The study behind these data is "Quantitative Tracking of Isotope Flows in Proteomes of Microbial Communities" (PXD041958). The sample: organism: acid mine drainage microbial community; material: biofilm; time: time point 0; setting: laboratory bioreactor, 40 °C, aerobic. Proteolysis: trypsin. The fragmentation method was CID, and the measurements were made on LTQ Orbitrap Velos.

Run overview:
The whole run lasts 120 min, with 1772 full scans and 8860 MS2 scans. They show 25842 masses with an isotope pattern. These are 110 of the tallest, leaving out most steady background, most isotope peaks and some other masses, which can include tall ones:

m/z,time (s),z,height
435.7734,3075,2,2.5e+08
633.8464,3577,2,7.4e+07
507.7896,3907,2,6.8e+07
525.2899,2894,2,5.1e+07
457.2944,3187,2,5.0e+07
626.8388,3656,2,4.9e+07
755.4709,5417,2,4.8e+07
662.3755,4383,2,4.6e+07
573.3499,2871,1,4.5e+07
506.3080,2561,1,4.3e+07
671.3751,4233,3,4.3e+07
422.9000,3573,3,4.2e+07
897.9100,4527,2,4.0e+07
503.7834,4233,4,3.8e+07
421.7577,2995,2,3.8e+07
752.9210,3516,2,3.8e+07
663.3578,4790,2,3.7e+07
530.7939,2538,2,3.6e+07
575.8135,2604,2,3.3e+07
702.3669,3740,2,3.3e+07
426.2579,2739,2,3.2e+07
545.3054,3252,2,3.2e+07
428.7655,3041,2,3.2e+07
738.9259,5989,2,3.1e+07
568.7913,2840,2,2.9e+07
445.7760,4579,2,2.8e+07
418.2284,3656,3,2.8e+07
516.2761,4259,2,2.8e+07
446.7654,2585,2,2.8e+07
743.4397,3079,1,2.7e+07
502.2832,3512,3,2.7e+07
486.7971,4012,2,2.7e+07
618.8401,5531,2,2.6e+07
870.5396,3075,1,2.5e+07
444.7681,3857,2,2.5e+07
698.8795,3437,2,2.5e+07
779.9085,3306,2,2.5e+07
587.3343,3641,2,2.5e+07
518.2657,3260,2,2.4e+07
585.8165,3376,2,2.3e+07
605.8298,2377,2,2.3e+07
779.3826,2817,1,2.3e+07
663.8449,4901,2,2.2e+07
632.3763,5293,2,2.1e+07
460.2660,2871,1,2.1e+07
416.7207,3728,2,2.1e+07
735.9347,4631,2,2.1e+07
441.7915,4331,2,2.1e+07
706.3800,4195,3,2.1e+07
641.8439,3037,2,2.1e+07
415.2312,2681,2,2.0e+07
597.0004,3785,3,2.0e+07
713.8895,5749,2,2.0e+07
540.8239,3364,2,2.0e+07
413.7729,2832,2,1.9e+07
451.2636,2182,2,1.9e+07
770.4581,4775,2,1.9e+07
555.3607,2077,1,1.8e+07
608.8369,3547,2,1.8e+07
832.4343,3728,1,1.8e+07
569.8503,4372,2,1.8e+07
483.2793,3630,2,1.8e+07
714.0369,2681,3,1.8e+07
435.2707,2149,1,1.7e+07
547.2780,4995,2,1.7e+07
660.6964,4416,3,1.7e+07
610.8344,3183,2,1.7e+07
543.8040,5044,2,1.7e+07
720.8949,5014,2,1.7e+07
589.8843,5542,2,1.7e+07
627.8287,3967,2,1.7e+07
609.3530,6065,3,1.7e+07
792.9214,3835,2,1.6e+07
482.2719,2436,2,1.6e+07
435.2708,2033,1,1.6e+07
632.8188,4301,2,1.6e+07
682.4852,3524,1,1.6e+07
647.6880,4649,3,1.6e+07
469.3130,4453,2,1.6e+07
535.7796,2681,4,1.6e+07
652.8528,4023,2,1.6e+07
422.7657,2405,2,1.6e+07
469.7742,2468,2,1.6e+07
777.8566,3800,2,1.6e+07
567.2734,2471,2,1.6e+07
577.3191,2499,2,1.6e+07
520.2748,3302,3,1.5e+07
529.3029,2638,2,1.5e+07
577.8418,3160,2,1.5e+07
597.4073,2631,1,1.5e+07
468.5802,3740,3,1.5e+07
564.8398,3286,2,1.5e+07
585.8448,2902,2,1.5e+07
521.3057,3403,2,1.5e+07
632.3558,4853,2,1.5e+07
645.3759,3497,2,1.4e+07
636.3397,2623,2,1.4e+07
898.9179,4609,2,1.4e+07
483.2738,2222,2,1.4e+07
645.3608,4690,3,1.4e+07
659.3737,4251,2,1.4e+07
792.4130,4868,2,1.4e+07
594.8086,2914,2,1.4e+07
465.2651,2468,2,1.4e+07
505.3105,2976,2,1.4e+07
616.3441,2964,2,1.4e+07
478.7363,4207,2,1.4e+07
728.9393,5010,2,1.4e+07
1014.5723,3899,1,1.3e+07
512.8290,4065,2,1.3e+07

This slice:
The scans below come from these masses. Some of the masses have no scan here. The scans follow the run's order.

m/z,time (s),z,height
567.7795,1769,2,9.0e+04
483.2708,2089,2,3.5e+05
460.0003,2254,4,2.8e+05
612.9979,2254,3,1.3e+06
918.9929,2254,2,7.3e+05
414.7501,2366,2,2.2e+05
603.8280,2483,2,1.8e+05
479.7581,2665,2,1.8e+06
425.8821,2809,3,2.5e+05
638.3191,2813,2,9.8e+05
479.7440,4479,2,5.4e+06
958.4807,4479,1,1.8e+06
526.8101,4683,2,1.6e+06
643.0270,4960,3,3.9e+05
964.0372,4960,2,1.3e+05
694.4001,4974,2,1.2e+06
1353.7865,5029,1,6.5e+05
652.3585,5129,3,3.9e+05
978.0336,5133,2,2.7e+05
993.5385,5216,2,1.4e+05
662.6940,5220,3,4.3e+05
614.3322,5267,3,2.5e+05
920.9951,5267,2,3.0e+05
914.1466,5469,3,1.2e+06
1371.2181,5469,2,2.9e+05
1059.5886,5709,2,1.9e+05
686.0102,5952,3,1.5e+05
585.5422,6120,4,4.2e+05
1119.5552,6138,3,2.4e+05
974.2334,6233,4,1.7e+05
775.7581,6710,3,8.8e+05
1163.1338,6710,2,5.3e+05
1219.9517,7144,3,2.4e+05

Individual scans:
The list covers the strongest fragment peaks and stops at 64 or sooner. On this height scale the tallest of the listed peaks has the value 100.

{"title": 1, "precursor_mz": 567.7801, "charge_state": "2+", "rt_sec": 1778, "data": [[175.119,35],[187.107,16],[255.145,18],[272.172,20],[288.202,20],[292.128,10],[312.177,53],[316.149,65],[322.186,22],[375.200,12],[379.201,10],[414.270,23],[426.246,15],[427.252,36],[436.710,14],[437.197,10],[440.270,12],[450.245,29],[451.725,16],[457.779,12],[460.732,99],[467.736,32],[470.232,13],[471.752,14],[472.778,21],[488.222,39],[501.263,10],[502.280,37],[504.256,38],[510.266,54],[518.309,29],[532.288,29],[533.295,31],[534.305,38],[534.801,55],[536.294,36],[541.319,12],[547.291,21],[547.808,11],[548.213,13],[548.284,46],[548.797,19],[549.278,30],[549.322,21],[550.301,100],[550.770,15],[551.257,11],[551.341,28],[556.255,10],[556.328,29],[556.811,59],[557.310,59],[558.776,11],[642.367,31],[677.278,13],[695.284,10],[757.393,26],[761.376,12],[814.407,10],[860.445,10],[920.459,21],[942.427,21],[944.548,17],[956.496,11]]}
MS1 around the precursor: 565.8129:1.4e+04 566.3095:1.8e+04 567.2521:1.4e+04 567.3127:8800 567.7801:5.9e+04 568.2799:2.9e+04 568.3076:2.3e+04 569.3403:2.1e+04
Rank 1: DVYDTTKHR (confidence 99%)
Ion assignments:
mz,ion
175.12,y1
187.11,a2
312.18,y2
379.20,y6++
440.27,y3
451.73,y7-H2O++
460.73,y7++
501.26,y8-H2O++
510.27,y8++
541.32,y4
558.78,prec-H2O++
642.37,y5
677.28,b6-H2O
695.28,b6
757.39,y6
920.46,y7
942.43,b8-H2O

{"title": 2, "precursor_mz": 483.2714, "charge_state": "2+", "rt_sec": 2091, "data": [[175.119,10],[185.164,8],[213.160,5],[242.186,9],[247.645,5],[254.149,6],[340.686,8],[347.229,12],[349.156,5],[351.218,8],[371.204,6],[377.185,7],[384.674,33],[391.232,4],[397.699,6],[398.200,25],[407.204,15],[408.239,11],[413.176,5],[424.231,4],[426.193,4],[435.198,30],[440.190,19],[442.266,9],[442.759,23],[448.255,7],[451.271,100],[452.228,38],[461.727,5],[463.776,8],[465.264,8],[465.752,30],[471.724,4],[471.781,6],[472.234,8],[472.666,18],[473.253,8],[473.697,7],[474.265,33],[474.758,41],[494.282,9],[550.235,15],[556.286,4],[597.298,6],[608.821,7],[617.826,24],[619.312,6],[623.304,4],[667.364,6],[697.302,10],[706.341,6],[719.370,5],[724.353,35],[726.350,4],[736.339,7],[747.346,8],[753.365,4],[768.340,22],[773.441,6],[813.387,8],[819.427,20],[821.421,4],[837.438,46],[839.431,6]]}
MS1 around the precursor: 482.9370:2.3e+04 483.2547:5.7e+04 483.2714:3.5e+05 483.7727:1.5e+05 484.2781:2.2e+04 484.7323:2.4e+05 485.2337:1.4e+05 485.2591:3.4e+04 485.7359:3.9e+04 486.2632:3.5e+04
Rank 1: KLTM(ox)ESLK (confidence 75%)
Ion assignments:
mz,ion
242.19,b2
347.23,y3
451.27,prec-CH4SO++
474.27,prec-H2O++
474.76,prec-NH3++
619.31,b5
623.30,y5
706.34,b6
724.35,y6
773.44,y7-CH4SO
819.43,b7
837.44,y7

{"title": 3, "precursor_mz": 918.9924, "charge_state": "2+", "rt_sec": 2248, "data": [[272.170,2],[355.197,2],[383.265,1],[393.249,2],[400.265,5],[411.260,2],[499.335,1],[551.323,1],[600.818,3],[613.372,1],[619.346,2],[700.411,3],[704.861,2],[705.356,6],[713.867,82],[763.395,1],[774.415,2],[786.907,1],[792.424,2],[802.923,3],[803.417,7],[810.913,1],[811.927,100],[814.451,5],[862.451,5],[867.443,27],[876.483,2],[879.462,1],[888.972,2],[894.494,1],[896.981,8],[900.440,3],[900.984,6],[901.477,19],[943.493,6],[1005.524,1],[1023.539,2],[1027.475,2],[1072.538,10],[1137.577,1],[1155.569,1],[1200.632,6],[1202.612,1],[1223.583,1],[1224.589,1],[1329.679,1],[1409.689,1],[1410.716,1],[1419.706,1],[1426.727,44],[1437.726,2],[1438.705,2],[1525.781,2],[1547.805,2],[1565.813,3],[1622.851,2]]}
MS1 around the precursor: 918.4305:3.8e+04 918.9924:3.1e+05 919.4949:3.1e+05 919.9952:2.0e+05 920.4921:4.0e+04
Rank 1: LTPVPEKEENSNVKPR (confidence 99%)
Ion assignments:
mz,ion
272.17,y2
355.20,int. PEK
383.27,a4
393.25,b4-H2O
400.27,y3
411.26,b4
499.34,y4
600.82,y10++
613.37,y5
619.35,b6-H2O
700.41,y6
704.86,y12-H2O++
705.36,y12-NH3++
713.87,y12++
763.40,y13++
774.42,b14-H2O++
802.92,y14-H2O++
803.42,y14-NH3++
811.93,y14++
814.45,y7
862.45,y15++
876.48,b8-H2O
894.49,b8
943.49,y8
1005.52,b9-H2O
1023.54,b9
1072.54,y9
1137.58,b10
1200.63,y10
1329.68,y11
1409.69,y12-NH3
1419.71,b13-H2O
1426.73,y12
1437.73,b13
1525.78,y13
1547.81,b14-H2O
1565.81,b14
1622.85,y14

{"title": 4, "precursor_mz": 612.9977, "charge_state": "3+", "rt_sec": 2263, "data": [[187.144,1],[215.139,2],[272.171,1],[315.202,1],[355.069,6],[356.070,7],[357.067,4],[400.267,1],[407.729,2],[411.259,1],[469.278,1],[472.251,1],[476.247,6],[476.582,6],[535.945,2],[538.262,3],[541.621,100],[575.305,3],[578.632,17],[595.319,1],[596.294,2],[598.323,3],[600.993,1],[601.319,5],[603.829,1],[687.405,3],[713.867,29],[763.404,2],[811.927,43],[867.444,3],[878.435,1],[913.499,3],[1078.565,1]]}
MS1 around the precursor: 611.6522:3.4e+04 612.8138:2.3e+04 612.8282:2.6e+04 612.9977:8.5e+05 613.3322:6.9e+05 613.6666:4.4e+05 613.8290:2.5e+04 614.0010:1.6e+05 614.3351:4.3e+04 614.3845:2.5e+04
The same neutral mass as scan 3, in a different charge state and at about the same time. Shared peaks include that scan's b4, y2, y3, y12++, y13++ and y14++.
Rank 1: LTPVPEKEENSNVKPR (confidence 90%)
Ion assignments:
mz,ion
187.14,a2
215.14,b2
272.17,y2
400.27,y3
407.73,y7++
411.26,b4
472.25,y8++
541.62,y14+++
575.31,y15+++
713.87,y12++
763.40,y13++
811.93,y14++

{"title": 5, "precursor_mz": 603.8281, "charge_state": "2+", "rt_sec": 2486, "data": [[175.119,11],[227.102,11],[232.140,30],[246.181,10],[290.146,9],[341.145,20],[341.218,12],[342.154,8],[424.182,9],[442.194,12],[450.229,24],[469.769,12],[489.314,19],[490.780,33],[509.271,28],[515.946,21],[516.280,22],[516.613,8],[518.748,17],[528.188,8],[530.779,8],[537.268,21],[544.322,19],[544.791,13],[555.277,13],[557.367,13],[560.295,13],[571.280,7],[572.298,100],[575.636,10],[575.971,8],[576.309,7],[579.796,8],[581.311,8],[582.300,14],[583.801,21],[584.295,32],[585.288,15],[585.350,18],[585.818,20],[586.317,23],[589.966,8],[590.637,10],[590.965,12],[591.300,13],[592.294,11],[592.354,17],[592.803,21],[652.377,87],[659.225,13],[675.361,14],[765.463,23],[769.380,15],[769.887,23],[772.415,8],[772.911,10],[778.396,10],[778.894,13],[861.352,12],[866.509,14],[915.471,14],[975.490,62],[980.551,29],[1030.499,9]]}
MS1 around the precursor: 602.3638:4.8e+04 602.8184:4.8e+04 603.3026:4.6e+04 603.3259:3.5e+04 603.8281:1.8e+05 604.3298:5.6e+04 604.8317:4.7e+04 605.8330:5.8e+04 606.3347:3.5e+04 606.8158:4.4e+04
Rank 1: PENTIYSVKR (confidence 99%)
Ion assignments:
mz,ion
175.12,y1
227.10,b2
341.15,b3
424.18,b4-H2O
442.19,b4
489.31,y4
490.78,y8++
537.27,b5-H2O
555.28,b5
652.38,y5
765.46,y6
866.51,y7
980.55,y8

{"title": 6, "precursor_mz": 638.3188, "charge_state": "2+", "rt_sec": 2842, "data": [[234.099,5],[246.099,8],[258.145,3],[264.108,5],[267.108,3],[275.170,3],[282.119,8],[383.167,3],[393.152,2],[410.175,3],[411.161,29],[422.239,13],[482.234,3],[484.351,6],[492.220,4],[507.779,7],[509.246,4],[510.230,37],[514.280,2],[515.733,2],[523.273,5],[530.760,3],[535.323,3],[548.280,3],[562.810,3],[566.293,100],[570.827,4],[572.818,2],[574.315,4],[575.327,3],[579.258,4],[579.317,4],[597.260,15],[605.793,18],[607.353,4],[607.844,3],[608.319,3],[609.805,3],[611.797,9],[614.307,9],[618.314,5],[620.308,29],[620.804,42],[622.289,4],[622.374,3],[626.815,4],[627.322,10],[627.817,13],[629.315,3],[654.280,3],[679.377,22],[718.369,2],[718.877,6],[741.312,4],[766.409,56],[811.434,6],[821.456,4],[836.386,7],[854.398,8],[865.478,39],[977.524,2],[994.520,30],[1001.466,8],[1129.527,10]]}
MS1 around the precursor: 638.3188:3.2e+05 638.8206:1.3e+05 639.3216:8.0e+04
Rank 1: GSHQ(deam)VSGSIFQK (confidence 99%)
Ion assignments:
mz,ion
258.15,y2-NH3
264.11,b3-H2O
267.11,int. HQ(deam)
275.17,y2
282.12,b3
383.17,a4
393.15,b4-H2O
411.16,b4
422.24,y3
482.23,a5
492.22,b5-H2O
510.23,b5
535.32,y4
566.29,y10++
597.26,b6
609.81,y11++
629.32,prec-H2O++
654.28,b7
679.38,y6
741.31,b8
766.41,y7
836.39,b9-H2O
854.40,b9
865.48,y8
994.52,y9
1001.47,b10
1129.53,b11

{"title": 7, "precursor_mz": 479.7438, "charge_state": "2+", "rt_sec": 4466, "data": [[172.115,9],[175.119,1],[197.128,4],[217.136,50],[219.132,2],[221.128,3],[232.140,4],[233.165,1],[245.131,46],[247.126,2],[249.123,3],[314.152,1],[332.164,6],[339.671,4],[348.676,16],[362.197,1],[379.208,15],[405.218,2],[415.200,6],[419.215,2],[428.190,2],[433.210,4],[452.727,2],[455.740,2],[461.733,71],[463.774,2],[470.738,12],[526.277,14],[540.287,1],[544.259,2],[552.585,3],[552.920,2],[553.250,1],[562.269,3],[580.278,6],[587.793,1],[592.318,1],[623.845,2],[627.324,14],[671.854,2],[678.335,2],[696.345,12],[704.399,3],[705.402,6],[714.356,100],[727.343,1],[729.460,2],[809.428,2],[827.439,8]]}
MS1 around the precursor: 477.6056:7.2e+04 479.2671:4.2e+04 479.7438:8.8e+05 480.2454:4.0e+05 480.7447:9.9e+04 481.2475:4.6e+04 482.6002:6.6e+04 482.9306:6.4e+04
Rank 1: MLSTFFGR (confidence 99%)
Ion assignments:
mz,ion
175.12,y1
217.14,a2
221.13,int. TF-CO
232.14,y2
245.13,b2
249.12,int. TF
314.15,b3-H2O
332.16,b3
348.68,y6-H2O++
379.21,y3
405.22,y7-H2O++
415.20,b4-H2O
433.21,b4
470.74,prec-H2O++
526.28,y4
562.27,b5-H2O
580.28,b5
627.32,y5
696.35,y6-H2O
714.36,y6
727.34,b6
809.43,y7-H2O
827.44,y7

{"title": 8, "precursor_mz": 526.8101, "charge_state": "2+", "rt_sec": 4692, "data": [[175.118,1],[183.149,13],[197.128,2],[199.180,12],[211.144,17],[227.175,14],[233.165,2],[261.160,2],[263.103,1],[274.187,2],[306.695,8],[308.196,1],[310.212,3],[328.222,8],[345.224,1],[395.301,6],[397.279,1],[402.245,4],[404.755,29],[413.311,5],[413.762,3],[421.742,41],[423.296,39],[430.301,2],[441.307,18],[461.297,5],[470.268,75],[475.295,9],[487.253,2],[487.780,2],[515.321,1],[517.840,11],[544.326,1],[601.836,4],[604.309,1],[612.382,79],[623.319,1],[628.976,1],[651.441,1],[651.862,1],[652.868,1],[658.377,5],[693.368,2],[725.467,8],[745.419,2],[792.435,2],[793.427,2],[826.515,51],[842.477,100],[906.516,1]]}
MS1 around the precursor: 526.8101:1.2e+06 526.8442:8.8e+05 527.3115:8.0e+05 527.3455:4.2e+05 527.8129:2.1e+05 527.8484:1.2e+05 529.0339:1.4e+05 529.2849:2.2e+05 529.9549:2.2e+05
Rank 1: LPPWEAVIK (confidence 80%)
Ion assignments:
mz,ion
183.15,a2
211.14,b2
308.20,b3
421.74,y7++
430.30,y4
470.27,y8++
623.32,b5
745.42,y6
793.43,b7
842.48,y7
906.52,b8

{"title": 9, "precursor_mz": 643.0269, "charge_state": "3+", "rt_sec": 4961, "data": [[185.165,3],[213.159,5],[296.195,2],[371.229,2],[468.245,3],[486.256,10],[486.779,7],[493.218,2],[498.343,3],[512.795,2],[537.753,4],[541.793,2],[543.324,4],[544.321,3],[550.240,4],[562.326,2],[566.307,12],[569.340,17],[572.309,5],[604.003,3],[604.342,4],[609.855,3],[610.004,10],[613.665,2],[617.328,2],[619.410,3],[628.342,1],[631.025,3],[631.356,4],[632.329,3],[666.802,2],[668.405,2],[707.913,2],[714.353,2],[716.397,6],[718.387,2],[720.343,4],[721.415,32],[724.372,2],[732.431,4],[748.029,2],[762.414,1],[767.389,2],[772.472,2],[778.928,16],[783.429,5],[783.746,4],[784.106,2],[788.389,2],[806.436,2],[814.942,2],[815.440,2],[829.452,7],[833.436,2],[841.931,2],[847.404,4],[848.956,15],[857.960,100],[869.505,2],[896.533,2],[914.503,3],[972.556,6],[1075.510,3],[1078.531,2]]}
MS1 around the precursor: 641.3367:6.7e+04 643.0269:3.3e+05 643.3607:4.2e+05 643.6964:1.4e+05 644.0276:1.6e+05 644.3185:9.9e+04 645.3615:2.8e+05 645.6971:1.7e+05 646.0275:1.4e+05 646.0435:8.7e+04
Rank 1: VLGTDPMTDIAVIKINAR (confidence 90%)
Ion assignments:
mz,ion
185.17,a2
213.16,b2
371.23,b4
468.25,b5-H2O
486.26,b5
572.31,y16+++
610.00,y17+++
714.35,b7
721.42,y13++
778.93,y14++
829.45,y15++
848.96,y16-H2O++
857.96,y16++
914.50,y17++

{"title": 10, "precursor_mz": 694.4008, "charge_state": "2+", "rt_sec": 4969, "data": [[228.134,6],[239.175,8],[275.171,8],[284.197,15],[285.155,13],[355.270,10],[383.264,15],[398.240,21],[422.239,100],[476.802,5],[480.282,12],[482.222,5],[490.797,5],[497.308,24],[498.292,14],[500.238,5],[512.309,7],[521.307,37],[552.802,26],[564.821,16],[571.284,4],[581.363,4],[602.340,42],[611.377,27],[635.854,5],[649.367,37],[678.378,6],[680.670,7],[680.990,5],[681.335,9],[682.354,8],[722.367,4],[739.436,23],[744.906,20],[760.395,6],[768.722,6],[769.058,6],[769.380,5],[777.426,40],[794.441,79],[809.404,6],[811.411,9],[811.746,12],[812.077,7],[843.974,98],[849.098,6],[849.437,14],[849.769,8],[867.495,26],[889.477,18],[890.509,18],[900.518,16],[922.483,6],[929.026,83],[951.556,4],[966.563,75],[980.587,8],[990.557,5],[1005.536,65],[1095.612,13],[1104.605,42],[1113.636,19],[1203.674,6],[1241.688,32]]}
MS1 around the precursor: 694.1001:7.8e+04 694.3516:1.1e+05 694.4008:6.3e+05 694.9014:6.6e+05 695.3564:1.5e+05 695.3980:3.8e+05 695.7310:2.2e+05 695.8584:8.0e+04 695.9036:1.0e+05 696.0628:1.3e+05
Rank 1: IAVVDIQQVFQK (confidence 99%)
Ion assignments:
mz,ion
228.13,int. QV
275.17,y2
284.20,b3
355.27,a4
383.26,b4
422.24,y3
480.28,b5-H2O
498.29,b5
521.31,y4
552.80,y9++
602.34,y10++
611.38,b6
649.37,y5
739.44,b7
760.40,y6-NH3
777.43,y6
867.50,b8
890.51,y7
966.56,b9
1005.54,y8
1095.61,b10-H2O
1104.61,y9
1113.64,b10
1203.67,y10
1241.69,b11

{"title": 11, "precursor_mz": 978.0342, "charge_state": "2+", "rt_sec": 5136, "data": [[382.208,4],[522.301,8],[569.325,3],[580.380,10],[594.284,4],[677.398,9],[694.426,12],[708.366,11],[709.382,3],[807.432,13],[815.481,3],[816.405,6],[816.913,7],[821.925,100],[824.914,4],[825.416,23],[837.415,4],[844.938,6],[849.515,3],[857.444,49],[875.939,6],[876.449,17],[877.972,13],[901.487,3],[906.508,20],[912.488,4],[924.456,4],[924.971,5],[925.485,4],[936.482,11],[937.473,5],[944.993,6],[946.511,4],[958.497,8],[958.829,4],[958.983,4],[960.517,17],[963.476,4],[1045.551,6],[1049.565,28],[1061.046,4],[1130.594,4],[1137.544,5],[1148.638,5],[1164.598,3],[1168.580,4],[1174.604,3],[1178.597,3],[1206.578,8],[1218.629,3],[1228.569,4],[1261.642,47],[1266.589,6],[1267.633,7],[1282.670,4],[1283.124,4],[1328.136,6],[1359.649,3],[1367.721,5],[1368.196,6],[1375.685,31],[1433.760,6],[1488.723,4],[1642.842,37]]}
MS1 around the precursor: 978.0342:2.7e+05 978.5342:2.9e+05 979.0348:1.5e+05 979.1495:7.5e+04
Rank 1: KLAPGINPDLEVGEFLSR (confidence 99%)
Ion assignments:
mz,ion
382.21,int. PGIN
522.30,y4
580.38,b6
677.40,b7-NH3
694.43,b7
708.37,y6
807.43,y7
821.93,y15++
857.44,y16++
906.51,b9
936.48,y8
1049.57,y9
1148.64,b11
1164.60,y10
1261.64,y11
1375.69,y12
1433.76,b14
1642.84,y15

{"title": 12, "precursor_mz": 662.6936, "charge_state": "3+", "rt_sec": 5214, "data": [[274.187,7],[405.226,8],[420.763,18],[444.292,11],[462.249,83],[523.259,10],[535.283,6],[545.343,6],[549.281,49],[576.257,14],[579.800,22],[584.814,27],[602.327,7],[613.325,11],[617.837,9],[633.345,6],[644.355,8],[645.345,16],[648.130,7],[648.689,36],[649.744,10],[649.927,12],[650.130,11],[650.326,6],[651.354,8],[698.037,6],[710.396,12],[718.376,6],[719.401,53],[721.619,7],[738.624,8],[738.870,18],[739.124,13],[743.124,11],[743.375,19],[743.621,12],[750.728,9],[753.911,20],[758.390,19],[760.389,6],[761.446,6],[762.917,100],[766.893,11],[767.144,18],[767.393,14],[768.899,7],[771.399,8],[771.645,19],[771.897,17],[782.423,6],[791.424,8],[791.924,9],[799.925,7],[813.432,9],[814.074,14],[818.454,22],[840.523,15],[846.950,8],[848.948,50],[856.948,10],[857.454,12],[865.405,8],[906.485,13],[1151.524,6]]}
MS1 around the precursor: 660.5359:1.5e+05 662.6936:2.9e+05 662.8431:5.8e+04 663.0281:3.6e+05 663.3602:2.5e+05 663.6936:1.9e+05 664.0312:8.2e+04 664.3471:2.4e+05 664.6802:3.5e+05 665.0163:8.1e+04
Rank 1: GKGATLTDPEVVGVLSGMVR (confidence 90%)
Ion assignments:
mz,ion
274.19,y2
405.23,y3
462.25,y4
535.28,b11++
549.28,y5
584.81,b12++
613.33,b13++
644.36,y6-H2O
645.35,y6-NH3
710.40,b15-H2O++
719.40,b15++
753.91,b16-H2O++
762.92,b16++
782.42,b17-H2O++
791.42,b17++
791.92,b17++ iso1
818.45,y8
856.95,b18++
857.45,b18++ iso1
906.49,b19++

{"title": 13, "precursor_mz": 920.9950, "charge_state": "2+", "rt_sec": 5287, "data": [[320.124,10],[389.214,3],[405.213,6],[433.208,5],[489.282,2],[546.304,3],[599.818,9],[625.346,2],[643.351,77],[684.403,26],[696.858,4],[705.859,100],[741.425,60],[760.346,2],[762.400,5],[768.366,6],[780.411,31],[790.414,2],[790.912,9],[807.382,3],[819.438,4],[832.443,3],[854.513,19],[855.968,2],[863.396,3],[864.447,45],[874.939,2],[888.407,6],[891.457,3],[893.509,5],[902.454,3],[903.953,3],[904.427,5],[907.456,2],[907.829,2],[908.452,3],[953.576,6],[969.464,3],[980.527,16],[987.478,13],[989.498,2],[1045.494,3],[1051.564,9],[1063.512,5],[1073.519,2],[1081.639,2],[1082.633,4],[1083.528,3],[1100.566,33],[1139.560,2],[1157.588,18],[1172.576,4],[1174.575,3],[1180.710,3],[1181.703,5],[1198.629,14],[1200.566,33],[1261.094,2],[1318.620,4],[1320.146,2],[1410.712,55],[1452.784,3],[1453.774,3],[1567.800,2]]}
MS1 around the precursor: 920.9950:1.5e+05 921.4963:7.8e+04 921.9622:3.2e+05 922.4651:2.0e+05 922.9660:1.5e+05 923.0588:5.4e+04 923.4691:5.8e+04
Rank 1: METGEIVQVIGPVVDVR (confidence 99%)
Ion assignments:
mz,ion
389.21,y3
684.40,y6
741.43,y7
760.35,b7
854.51,y8
888.41,b8
953.58,y9
969.46,b9-H2O
987.48,b9
1081.64,y10
1083.53,b10-NH3
1100.57,b10
1139.56,b11-H2O
1157.59,b11
1180.71,y11
1452.78,b14
1567.80,b15

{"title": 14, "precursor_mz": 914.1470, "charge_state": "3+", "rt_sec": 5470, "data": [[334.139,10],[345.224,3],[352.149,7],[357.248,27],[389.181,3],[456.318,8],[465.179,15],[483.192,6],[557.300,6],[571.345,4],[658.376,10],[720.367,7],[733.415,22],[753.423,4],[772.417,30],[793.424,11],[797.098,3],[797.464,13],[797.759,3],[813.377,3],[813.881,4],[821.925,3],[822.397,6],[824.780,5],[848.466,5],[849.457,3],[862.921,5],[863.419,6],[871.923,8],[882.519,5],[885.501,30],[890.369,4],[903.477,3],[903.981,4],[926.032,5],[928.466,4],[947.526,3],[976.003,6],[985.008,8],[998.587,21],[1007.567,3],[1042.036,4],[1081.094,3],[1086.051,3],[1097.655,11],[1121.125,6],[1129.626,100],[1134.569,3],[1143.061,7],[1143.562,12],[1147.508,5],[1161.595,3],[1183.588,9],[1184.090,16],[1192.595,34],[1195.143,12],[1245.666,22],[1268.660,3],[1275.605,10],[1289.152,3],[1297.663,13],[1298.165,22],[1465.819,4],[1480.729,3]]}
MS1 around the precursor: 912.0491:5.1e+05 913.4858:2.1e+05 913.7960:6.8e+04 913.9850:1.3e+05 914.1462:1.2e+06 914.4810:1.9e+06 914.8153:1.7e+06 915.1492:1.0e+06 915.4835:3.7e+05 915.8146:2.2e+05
Rank 1: SYTMPFYSGLKPN(deam)GVVLINSDVPIK (confidence 95%)
Ion assignments:
mz,ion
334.14,b3-H2O
352.15,b3
357.25,y3
456.32,y4
465.18,b4-H2O
483.19,b4
571.35,y5
658.38,y6
733.42,y14++
772.42,y7
797.10,y22+++
797.46,y15++
813.38,b15-H2O++
813.88,b15-NH3++
822.40,b15++
862.92,b16-H2O++
863.42,b16-NH3++
871.92,b16++
882.52,y17++
885.50,y8
890.37,b7
926.03,y18++
928.47,b17++
976.00,b18-H2O++
985.01,b18++
998.59,y9
1007.57,y19++
1042.04,b19++
1081.09,y20++
1097.66,y10
1129.63,y21++
1143.06,b21++
1143.56,b21++ iso1
1147.51,b10
1183.59,b22-H2O++
1184.09,b22-NH3++
1192.60,b22++
1195.14,y22++
1245.67,y23++
1275.61,b11
1289.15,b24-NH3++
1297.66,b24++
1298.17,b24++ iso1
1465.82,y14

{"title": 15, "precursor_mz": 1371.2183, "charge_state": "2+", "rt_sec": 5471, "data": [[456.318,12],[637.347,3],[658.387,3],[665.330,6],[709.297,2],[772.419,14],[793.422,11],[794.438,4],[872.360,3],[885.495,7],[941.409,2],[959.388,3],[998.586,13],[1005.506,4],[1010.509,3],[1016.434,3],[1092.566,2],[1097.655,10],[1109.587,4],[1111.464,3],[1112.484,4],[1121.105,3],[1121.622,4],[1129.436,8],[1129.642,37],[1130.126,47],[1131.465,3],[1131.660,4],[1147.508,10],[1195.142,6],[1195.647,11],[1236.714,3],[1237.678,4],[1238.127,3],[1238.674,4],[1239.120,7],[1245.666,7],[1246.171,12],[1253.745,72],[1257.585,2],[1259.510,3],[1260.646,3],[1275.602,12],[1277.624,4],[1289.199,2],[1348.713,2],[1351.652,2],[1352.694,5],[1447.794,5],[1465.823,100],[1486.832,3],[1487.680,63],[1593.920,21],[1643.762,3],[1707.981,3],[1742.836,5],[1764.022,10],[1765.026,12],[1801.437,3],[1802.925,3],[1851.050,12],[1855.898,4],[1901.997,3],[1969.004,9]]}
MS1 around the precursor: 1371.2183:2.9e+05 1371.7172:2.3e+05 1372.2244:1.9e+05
Rank 1: SYTMPFYSGLKPN(deam)GVVLINSDVPIK via the M+1 peak (confidence 90%)
Ion assignments:
mz,ion
456.32,y4
665.33,int. PFYSGL
709.30,b6-H2O
772.42,y7
872.36,b7-H2O
885.50,y8
959.39,b8-H2O
998.59,y9
1097.66,y10
1121.11,y21-NH3++
1147.51,b10
1195.14,y22++
1195.65,y22++ iso1
1236.71,y12-NH3
1245.67,y23++
1246.17,y23++ iso1
1253.75,y12
1257.59,b11-H2O
1275.60,b11
1447.79,y14-H2O
1465.82,y14
1487.68,b13
1593.92,y15
1643.76,b15
1742.84,b16
1764.02,y17
1765.03,y17 iso1
1851.05,y18
1969.00,b18

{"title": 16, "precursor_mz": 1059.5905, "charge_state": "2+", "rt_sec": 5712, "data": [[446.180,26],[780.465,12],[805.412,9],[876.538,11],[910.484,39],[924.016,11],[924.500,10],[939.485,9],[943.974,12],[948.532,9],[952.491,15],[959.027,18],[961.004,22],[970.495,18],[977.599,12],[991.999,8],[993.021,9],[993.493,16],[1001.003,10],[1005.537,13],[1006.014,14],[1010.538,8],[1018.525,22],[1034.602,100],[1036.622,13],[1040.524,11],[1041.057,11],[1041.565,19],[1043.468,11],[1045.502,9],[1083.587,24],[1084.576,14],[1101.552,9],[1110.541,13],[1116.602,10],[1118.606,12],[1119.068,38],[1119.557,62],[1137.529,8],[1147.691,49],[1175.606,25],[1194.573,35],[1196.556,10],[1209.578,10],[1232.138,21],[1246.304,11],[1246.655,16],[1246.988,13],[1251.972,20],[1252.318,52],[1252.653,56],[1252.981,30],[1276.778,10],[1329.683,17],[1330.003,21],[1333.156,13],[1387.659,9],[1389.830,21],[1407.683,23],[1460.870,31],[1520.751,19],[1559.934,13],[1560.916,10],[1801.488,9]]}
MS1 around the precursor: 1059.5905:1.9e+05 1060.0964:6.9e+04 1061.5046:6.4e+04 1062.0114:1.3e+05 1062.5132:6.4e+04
Rank 1: VTANGDVANKIGTYALAVLAR via the M+1 peak (confidence 90%)
Ion assignments:
mz,ion
780.47,y15++
876.54,y8
952.49,b10-H2O
959.03,y19++
970.50,b10
977.60,y9
1034.60,y10
1083.59,b11
1147.69,y11
1389.83,y13
1460.87,y14
1559.93,y15

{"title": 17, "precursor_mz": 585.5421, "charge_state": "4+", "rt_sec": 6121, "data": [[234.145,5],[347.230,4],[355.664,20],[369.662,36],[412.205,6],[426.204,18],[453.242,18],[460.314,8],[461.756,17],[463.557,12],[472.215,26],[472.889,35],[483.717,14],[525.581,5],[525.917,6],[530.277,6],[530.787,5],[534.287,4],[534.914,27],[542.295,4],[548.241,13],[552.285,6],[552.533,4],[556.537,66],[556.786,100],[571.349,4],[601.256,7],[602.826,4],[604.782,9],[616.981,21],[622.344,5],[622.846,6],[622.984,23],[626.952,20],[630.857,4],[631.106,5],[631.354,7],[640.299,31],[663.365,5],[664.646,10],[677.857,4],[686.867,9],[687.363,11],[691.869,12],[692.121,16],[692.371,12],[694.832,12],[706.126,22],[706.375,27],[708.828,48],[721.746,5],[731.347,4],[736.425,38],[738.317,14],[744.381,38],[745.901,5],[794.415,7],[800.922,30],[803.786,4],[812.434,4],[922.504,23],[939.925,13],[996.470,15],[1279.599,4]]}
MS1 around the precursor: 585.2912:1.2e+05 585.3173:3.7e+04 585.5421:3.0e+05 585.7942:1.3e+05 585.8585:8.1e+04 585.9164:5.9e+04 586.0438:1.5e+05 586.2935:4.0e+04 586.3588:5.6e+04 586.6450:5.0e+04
Rank 1: DAREEHLDEIAHWFEILSK via the M+1 peak (confidence 99%)
Ion assignments:
mz,ion
234.15,y2
347.23,y3
369.66,b6++
426.20,b7++
453.24,y7-NH3++
460.31,y4
461.76,y7++
472.22,b4
472.89,b12+++
483.72,b8++
534.29,y13+++
534.91,b13+++
548.24,b9++
556.54,y18++++
556.79,y18++++ iso1
571.35,y5-H2O
601.26,b5
604.78,b10++
622.34,y10++
622.85,y10++ iso1
622.98,y15+++
626.95,b15+++
640.30,b11++
664.65,b16+++
677.86,y11-H2O++
686.87,y11++
687.36,y11++ iso1
708.83,b12++
731.35,b18+++
736.43,y6
738.32,b6
744.38,y12++
800.92,y13++
922.50,y7
939.93,b15++
996.47,b16++
1279.60,b11

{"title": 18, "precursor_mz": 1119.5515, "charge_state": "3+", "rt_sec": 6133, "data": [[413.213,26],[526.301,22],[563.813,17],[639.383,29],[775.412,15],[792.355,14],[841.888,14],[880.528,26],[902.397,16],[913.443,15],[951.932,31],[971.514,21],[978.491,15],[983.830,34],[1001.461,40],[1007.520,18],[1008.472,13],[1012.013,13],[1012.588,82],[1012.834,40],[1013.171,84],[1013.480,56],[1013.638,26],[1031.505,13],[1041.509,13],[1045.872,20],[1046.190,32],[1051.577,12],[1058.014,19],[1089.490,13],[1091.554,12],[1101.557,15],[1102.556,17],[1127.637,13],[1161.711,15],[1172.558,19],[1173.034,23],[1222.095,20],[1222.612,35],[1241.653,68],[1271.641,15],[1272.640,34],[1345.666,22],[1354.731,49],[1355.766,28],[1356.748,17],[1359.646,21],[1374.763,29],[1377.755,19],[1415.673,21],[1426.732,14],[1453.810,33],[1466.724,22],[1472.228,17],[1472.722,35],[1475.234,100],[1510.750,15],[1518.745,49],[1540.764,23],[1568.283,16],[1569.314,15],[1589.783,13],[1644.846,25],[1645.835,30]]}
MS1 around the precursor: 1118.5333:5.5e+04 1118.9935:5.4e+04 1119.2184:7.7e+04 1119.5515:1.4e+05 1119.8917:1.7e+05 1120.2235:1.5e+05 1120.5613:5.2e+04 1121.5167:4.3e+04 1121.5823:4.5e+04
Rank 1: GYVSPYFVTDQ(deam)ERMEVVLDNPYILIHEK via the M+1 peak (confidence 90%)
Ion assignments:
mz,ion
413.21,y3
526.30,y4
563.81,y9++
639.38,y5
902.40,b15++
913.44,b8
951.93,b16++
1001.46,b17++
1012.59,y8
1012.83,y25+++
1013.17,y25+++ iso1
1058.01,b18++
1172.56,b20++
1222.10,y20++
1241.65,y10
1271.64,y21++
1354.73,y11
1415.67,b24++
1426.73,y23++
1453.81,y12
1466.72,y24-NH3++
1472.23,b25++
1472.72,b25++ iso1
1475.23,y24++
1518.75,y25++
1540.76,b26++
1568.28,y26++

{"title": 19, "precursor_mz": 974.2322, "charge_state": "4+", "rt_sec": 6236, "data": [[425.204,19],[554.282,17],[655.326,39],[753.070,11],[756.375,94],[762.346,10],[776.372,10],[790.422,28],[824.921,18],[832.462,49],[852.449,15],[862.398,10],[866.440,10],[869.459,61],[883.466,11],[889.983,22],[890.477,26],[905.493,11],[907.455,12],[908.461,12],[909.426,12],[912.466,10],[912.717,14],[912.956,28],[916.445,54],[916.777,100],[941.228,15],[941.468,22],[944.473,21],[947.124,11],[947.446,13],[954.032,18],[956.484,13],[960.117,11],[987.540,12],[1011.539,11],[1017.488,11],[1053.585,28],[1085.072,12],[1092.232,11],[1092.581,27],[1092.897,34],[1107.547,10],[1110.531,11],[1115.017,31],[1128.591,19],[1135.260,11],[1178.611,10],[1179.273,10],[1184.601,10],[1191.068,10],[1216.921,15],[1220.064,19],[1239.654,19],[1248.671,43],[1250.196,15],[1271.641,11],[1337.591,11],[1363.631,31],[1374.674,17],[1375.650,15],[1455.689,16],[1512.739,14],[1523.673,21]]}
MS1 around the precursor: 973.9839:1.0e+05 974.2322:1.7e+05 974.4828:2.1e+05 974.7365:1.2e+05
Rank 1: MNNEESLDKYLADLSFDKDPLTGEIALLTTQHNR via the M+2 peak (confidence 99%)
Ion assignments:
mz,ion
554.28,y4
655.33,y5
756.38,y6
762.35,b13++
790.42,y21+++
832.46,y15++
852.45,y23+++
862.40,b15++
869.46,y7
889.98,y16++
890.48,y16++ iso1
909.43,b24+++
912.47,y32++++
912.72,y32++++ iso1
947.12,b25+++
954.03,y17++
1011.54,y18++
1053.59,y9
1085.07,y19++
1092.23,y29+++
1115.02,b19++
1128.59,y20++
1135.26,y30+++
1220.06,b21++
1337.59,b11
1363.63,b24++
1455.69,b26++
1523.67,b13

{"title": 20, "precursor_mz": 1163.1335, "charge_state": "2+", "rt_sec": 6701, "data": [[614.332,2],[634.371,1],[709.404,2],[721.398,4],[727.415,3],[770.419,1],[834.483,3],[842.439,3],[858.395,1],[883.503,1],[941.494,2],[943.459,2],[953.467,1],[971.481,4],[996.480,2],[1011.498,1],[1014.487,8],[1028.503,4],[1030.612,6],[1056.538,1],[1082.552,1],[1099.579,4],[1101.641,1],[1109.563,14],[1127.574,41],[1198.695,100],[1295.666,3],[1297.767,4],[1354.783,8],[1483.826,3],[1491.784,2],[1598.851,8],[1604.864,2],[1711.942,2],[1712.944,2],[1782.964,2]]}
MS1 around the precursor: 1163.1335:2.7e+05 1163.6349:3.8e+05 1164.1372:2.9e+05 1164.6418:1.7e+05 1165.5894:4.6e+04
Rank 1: WTALAAIDEGVPAPVISAALFGR (confidence 99%)
Ion assignments:
mz,ion
614.33,b6
634.37,y6
709.40,b7-H2O
721.40,y7
727.42,b7
834.48,y8
842.44,b8
953.47,b9-H2O
971.48,b9
1028.50,b10
1030.61,y10
1099.58,a11
1101.64,y11
1109.56,b11-H2O
1127.57,b11
1198.70,y12
1295.67,b13
1297.77,y13
1354.78,y14
1483.83,y15
1491.78,b15
1598.85,y16
1604.86,b16
1711.94,y17
1712.94,y17 iso1
1782.96,y18

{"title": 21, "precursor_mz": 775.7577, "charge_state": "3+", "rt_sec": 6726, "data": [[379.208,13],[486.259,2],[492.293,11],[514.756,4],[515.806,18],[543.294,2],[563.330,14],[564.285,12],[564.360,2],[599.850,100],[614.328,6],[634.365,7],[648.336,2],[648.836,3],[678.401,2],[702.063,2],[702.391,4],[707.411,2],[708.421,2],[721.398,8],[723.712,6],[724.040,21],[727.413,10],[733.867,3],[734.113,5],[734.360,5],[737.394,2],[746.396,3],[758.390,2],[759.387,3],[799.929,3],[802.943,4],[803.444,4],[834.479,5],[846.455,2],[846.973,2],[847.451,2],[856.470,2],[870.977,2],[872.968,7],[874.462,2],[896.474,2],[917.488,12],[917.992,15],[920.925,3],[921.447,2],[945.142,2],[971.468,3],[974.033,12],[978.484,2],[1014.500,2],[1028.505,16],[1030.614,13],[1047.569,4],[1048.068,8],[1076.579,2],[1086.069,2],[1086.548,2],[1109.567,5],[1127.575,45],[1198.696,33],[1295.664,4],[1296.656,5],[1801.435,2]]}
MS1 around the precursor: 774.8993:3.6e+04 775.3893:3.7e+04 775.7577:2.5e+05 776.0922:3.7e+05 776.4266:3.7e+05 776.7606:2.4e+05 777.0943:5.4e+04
The same neutral mass as scan 20, in a different charge state and at about the same time. The peaks in common include that scan's b10, b11, b13, y6, y7, y8, y10 and y12.
Rank 1: WTALAAIDEGVPAPVISAALFGR (confidence 99%)
Ion assignments:
mz,ion
379.21,y3
492.29,y4
515.81,y10++
543.29,b5
563.33,y5
599.85,y12++
614.33,b6
634.37,y6
721.40,y7
727.41,b7
799.93,y16++
834.48,y8
856.47,y17++
1028.51,b10
1030.61,y10
1109.57,b11-H2O
1127.58,b11
1198.70,y12
1295.66,b13
1296.66,b13 iso1

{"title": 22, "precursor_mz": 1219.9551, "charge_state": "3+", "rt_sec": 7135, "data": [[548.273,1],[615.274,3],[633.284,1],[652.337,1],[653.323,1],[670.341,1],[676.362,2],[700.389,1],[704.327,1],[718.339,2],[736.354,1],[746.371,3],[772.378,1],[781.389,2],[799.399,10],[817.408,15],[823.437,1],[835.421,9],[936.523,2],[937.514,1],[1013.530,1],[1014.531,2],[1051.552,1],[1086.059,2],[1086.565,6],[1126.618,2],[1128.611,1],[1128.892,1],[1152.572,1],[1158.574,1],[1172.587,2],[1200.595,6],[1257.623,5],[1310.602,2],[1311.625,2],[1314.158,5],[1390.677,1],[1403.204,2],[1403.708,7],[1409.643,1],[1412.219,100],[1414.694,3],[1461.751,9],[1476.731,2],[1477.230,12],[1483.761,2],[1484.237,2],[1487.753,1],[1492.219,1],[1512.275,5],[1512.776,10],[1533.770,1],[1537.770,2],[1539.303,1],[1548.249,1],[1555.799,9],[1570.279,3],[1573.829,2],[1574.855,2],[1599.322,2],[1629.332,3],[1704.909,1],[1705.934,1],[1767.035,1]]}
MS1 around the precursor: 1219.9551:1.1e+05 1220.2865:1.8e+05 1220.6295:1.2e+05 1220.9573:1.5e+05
Rank 1: LASEFSTVPVLNGGDGSGQHPTQTLLDLFTIWEK (confidence 90%)
Ion assignments:
mz,ion
548.27,b5
676.36,y5
718.34,b7-H2O
736.35,b7
817.41,b8-H2O
823.44,y6
835.42,b8
936.52,y7
1013.53,b10-H2O
1051.55,y8
1086.06,y19++
1126.62,b11-H2O
1158.57,y32+++
1200.60,y22++
1257.62,y23++
1314.16,y24++
1403.20,y26-H2O++
1403.71,y26-NH3++
1412.22,y26++
1461.75,y27++
1487.75,b15
1512.28,y28++
1512.78,y28++ iso1
1533.77,b30-NH3++
1555.80,y29++
1629.33,y30++
1704.91,y14

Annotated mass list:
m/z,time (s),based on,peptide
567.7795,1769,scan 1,DVYDTTKHR
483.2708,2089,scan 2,KLTM(ox)ESLK (uncertain)
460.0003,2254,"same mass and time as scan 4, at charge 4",LTPVPEKEENSNVKPR
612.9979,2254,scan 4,LTPVPEKEENSNVKPR
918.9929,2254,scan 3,LTPVPEKEENSNVKPR
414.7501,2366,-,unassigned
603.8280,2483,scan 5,PENTIYSVKR
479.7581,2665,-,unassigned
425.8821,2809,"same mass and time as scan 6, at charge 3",GSHQ(deam)VSGSIFQK
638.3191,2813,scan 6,GSHQ(deam)VSGSIFQK
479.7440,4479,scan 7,MLSTFFGR
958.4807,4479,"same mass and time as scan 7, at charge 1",MLSTFFGR
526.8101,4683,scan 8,LPPWEAVIK (uncertain)
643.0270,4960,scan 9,VLGTDPMTDIAVIKINAR
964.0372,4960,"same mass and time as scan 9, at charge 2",VLGTDPMTDIAVIKINAR
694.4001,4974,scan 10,IAVVDIQQVFQK
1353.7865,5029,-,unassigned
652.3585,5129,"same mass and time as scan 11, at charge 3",KLAPGINPDLEVGEFLSR
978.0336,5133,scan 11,KLAPGINPDLEVGEFLSR
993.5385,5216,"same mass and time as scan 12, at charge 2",GKGATLTDPEVVGVLSGMVR
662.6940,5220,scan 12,GKGATLTDPEVVGVLSGMVR
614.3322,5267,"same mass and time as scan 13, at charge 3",METGEIVQVIGPVVDVR
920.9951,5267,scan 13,METGEIVQVIGPVVDVR
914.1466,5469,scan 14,SYTMPFYSGLKPN(deam)GVVLINSDVPIK
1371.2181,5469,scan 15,SYTMPFYSGLKPN(deam)GVVLINSDVPIK via the M+1 peak
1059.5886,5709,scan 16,VTANGDVANKIGTYALAVLAR via the M+1 peak
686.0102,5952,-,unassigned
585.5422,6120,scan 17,DAREEHLDEIAHWFEILSK via the M+1 peak
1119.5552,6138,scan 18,GYVSPYFVTDQ(deam)ERMEVVLDNPYILIHEK via the M+1 peak
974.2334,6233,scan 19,MNNEESLDKYLADLSFDKDPLTGEIALLTTQHNR via the M+2 peak
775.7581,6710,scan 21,WTALAAIDEGVPAPVISAALFGR
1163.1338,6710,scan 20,WTALAAIDEGVPAPVISAALFGR
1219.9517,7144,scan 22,LASEFSTVPVLNGGDGSGQHPTQTLLDLFTIWEK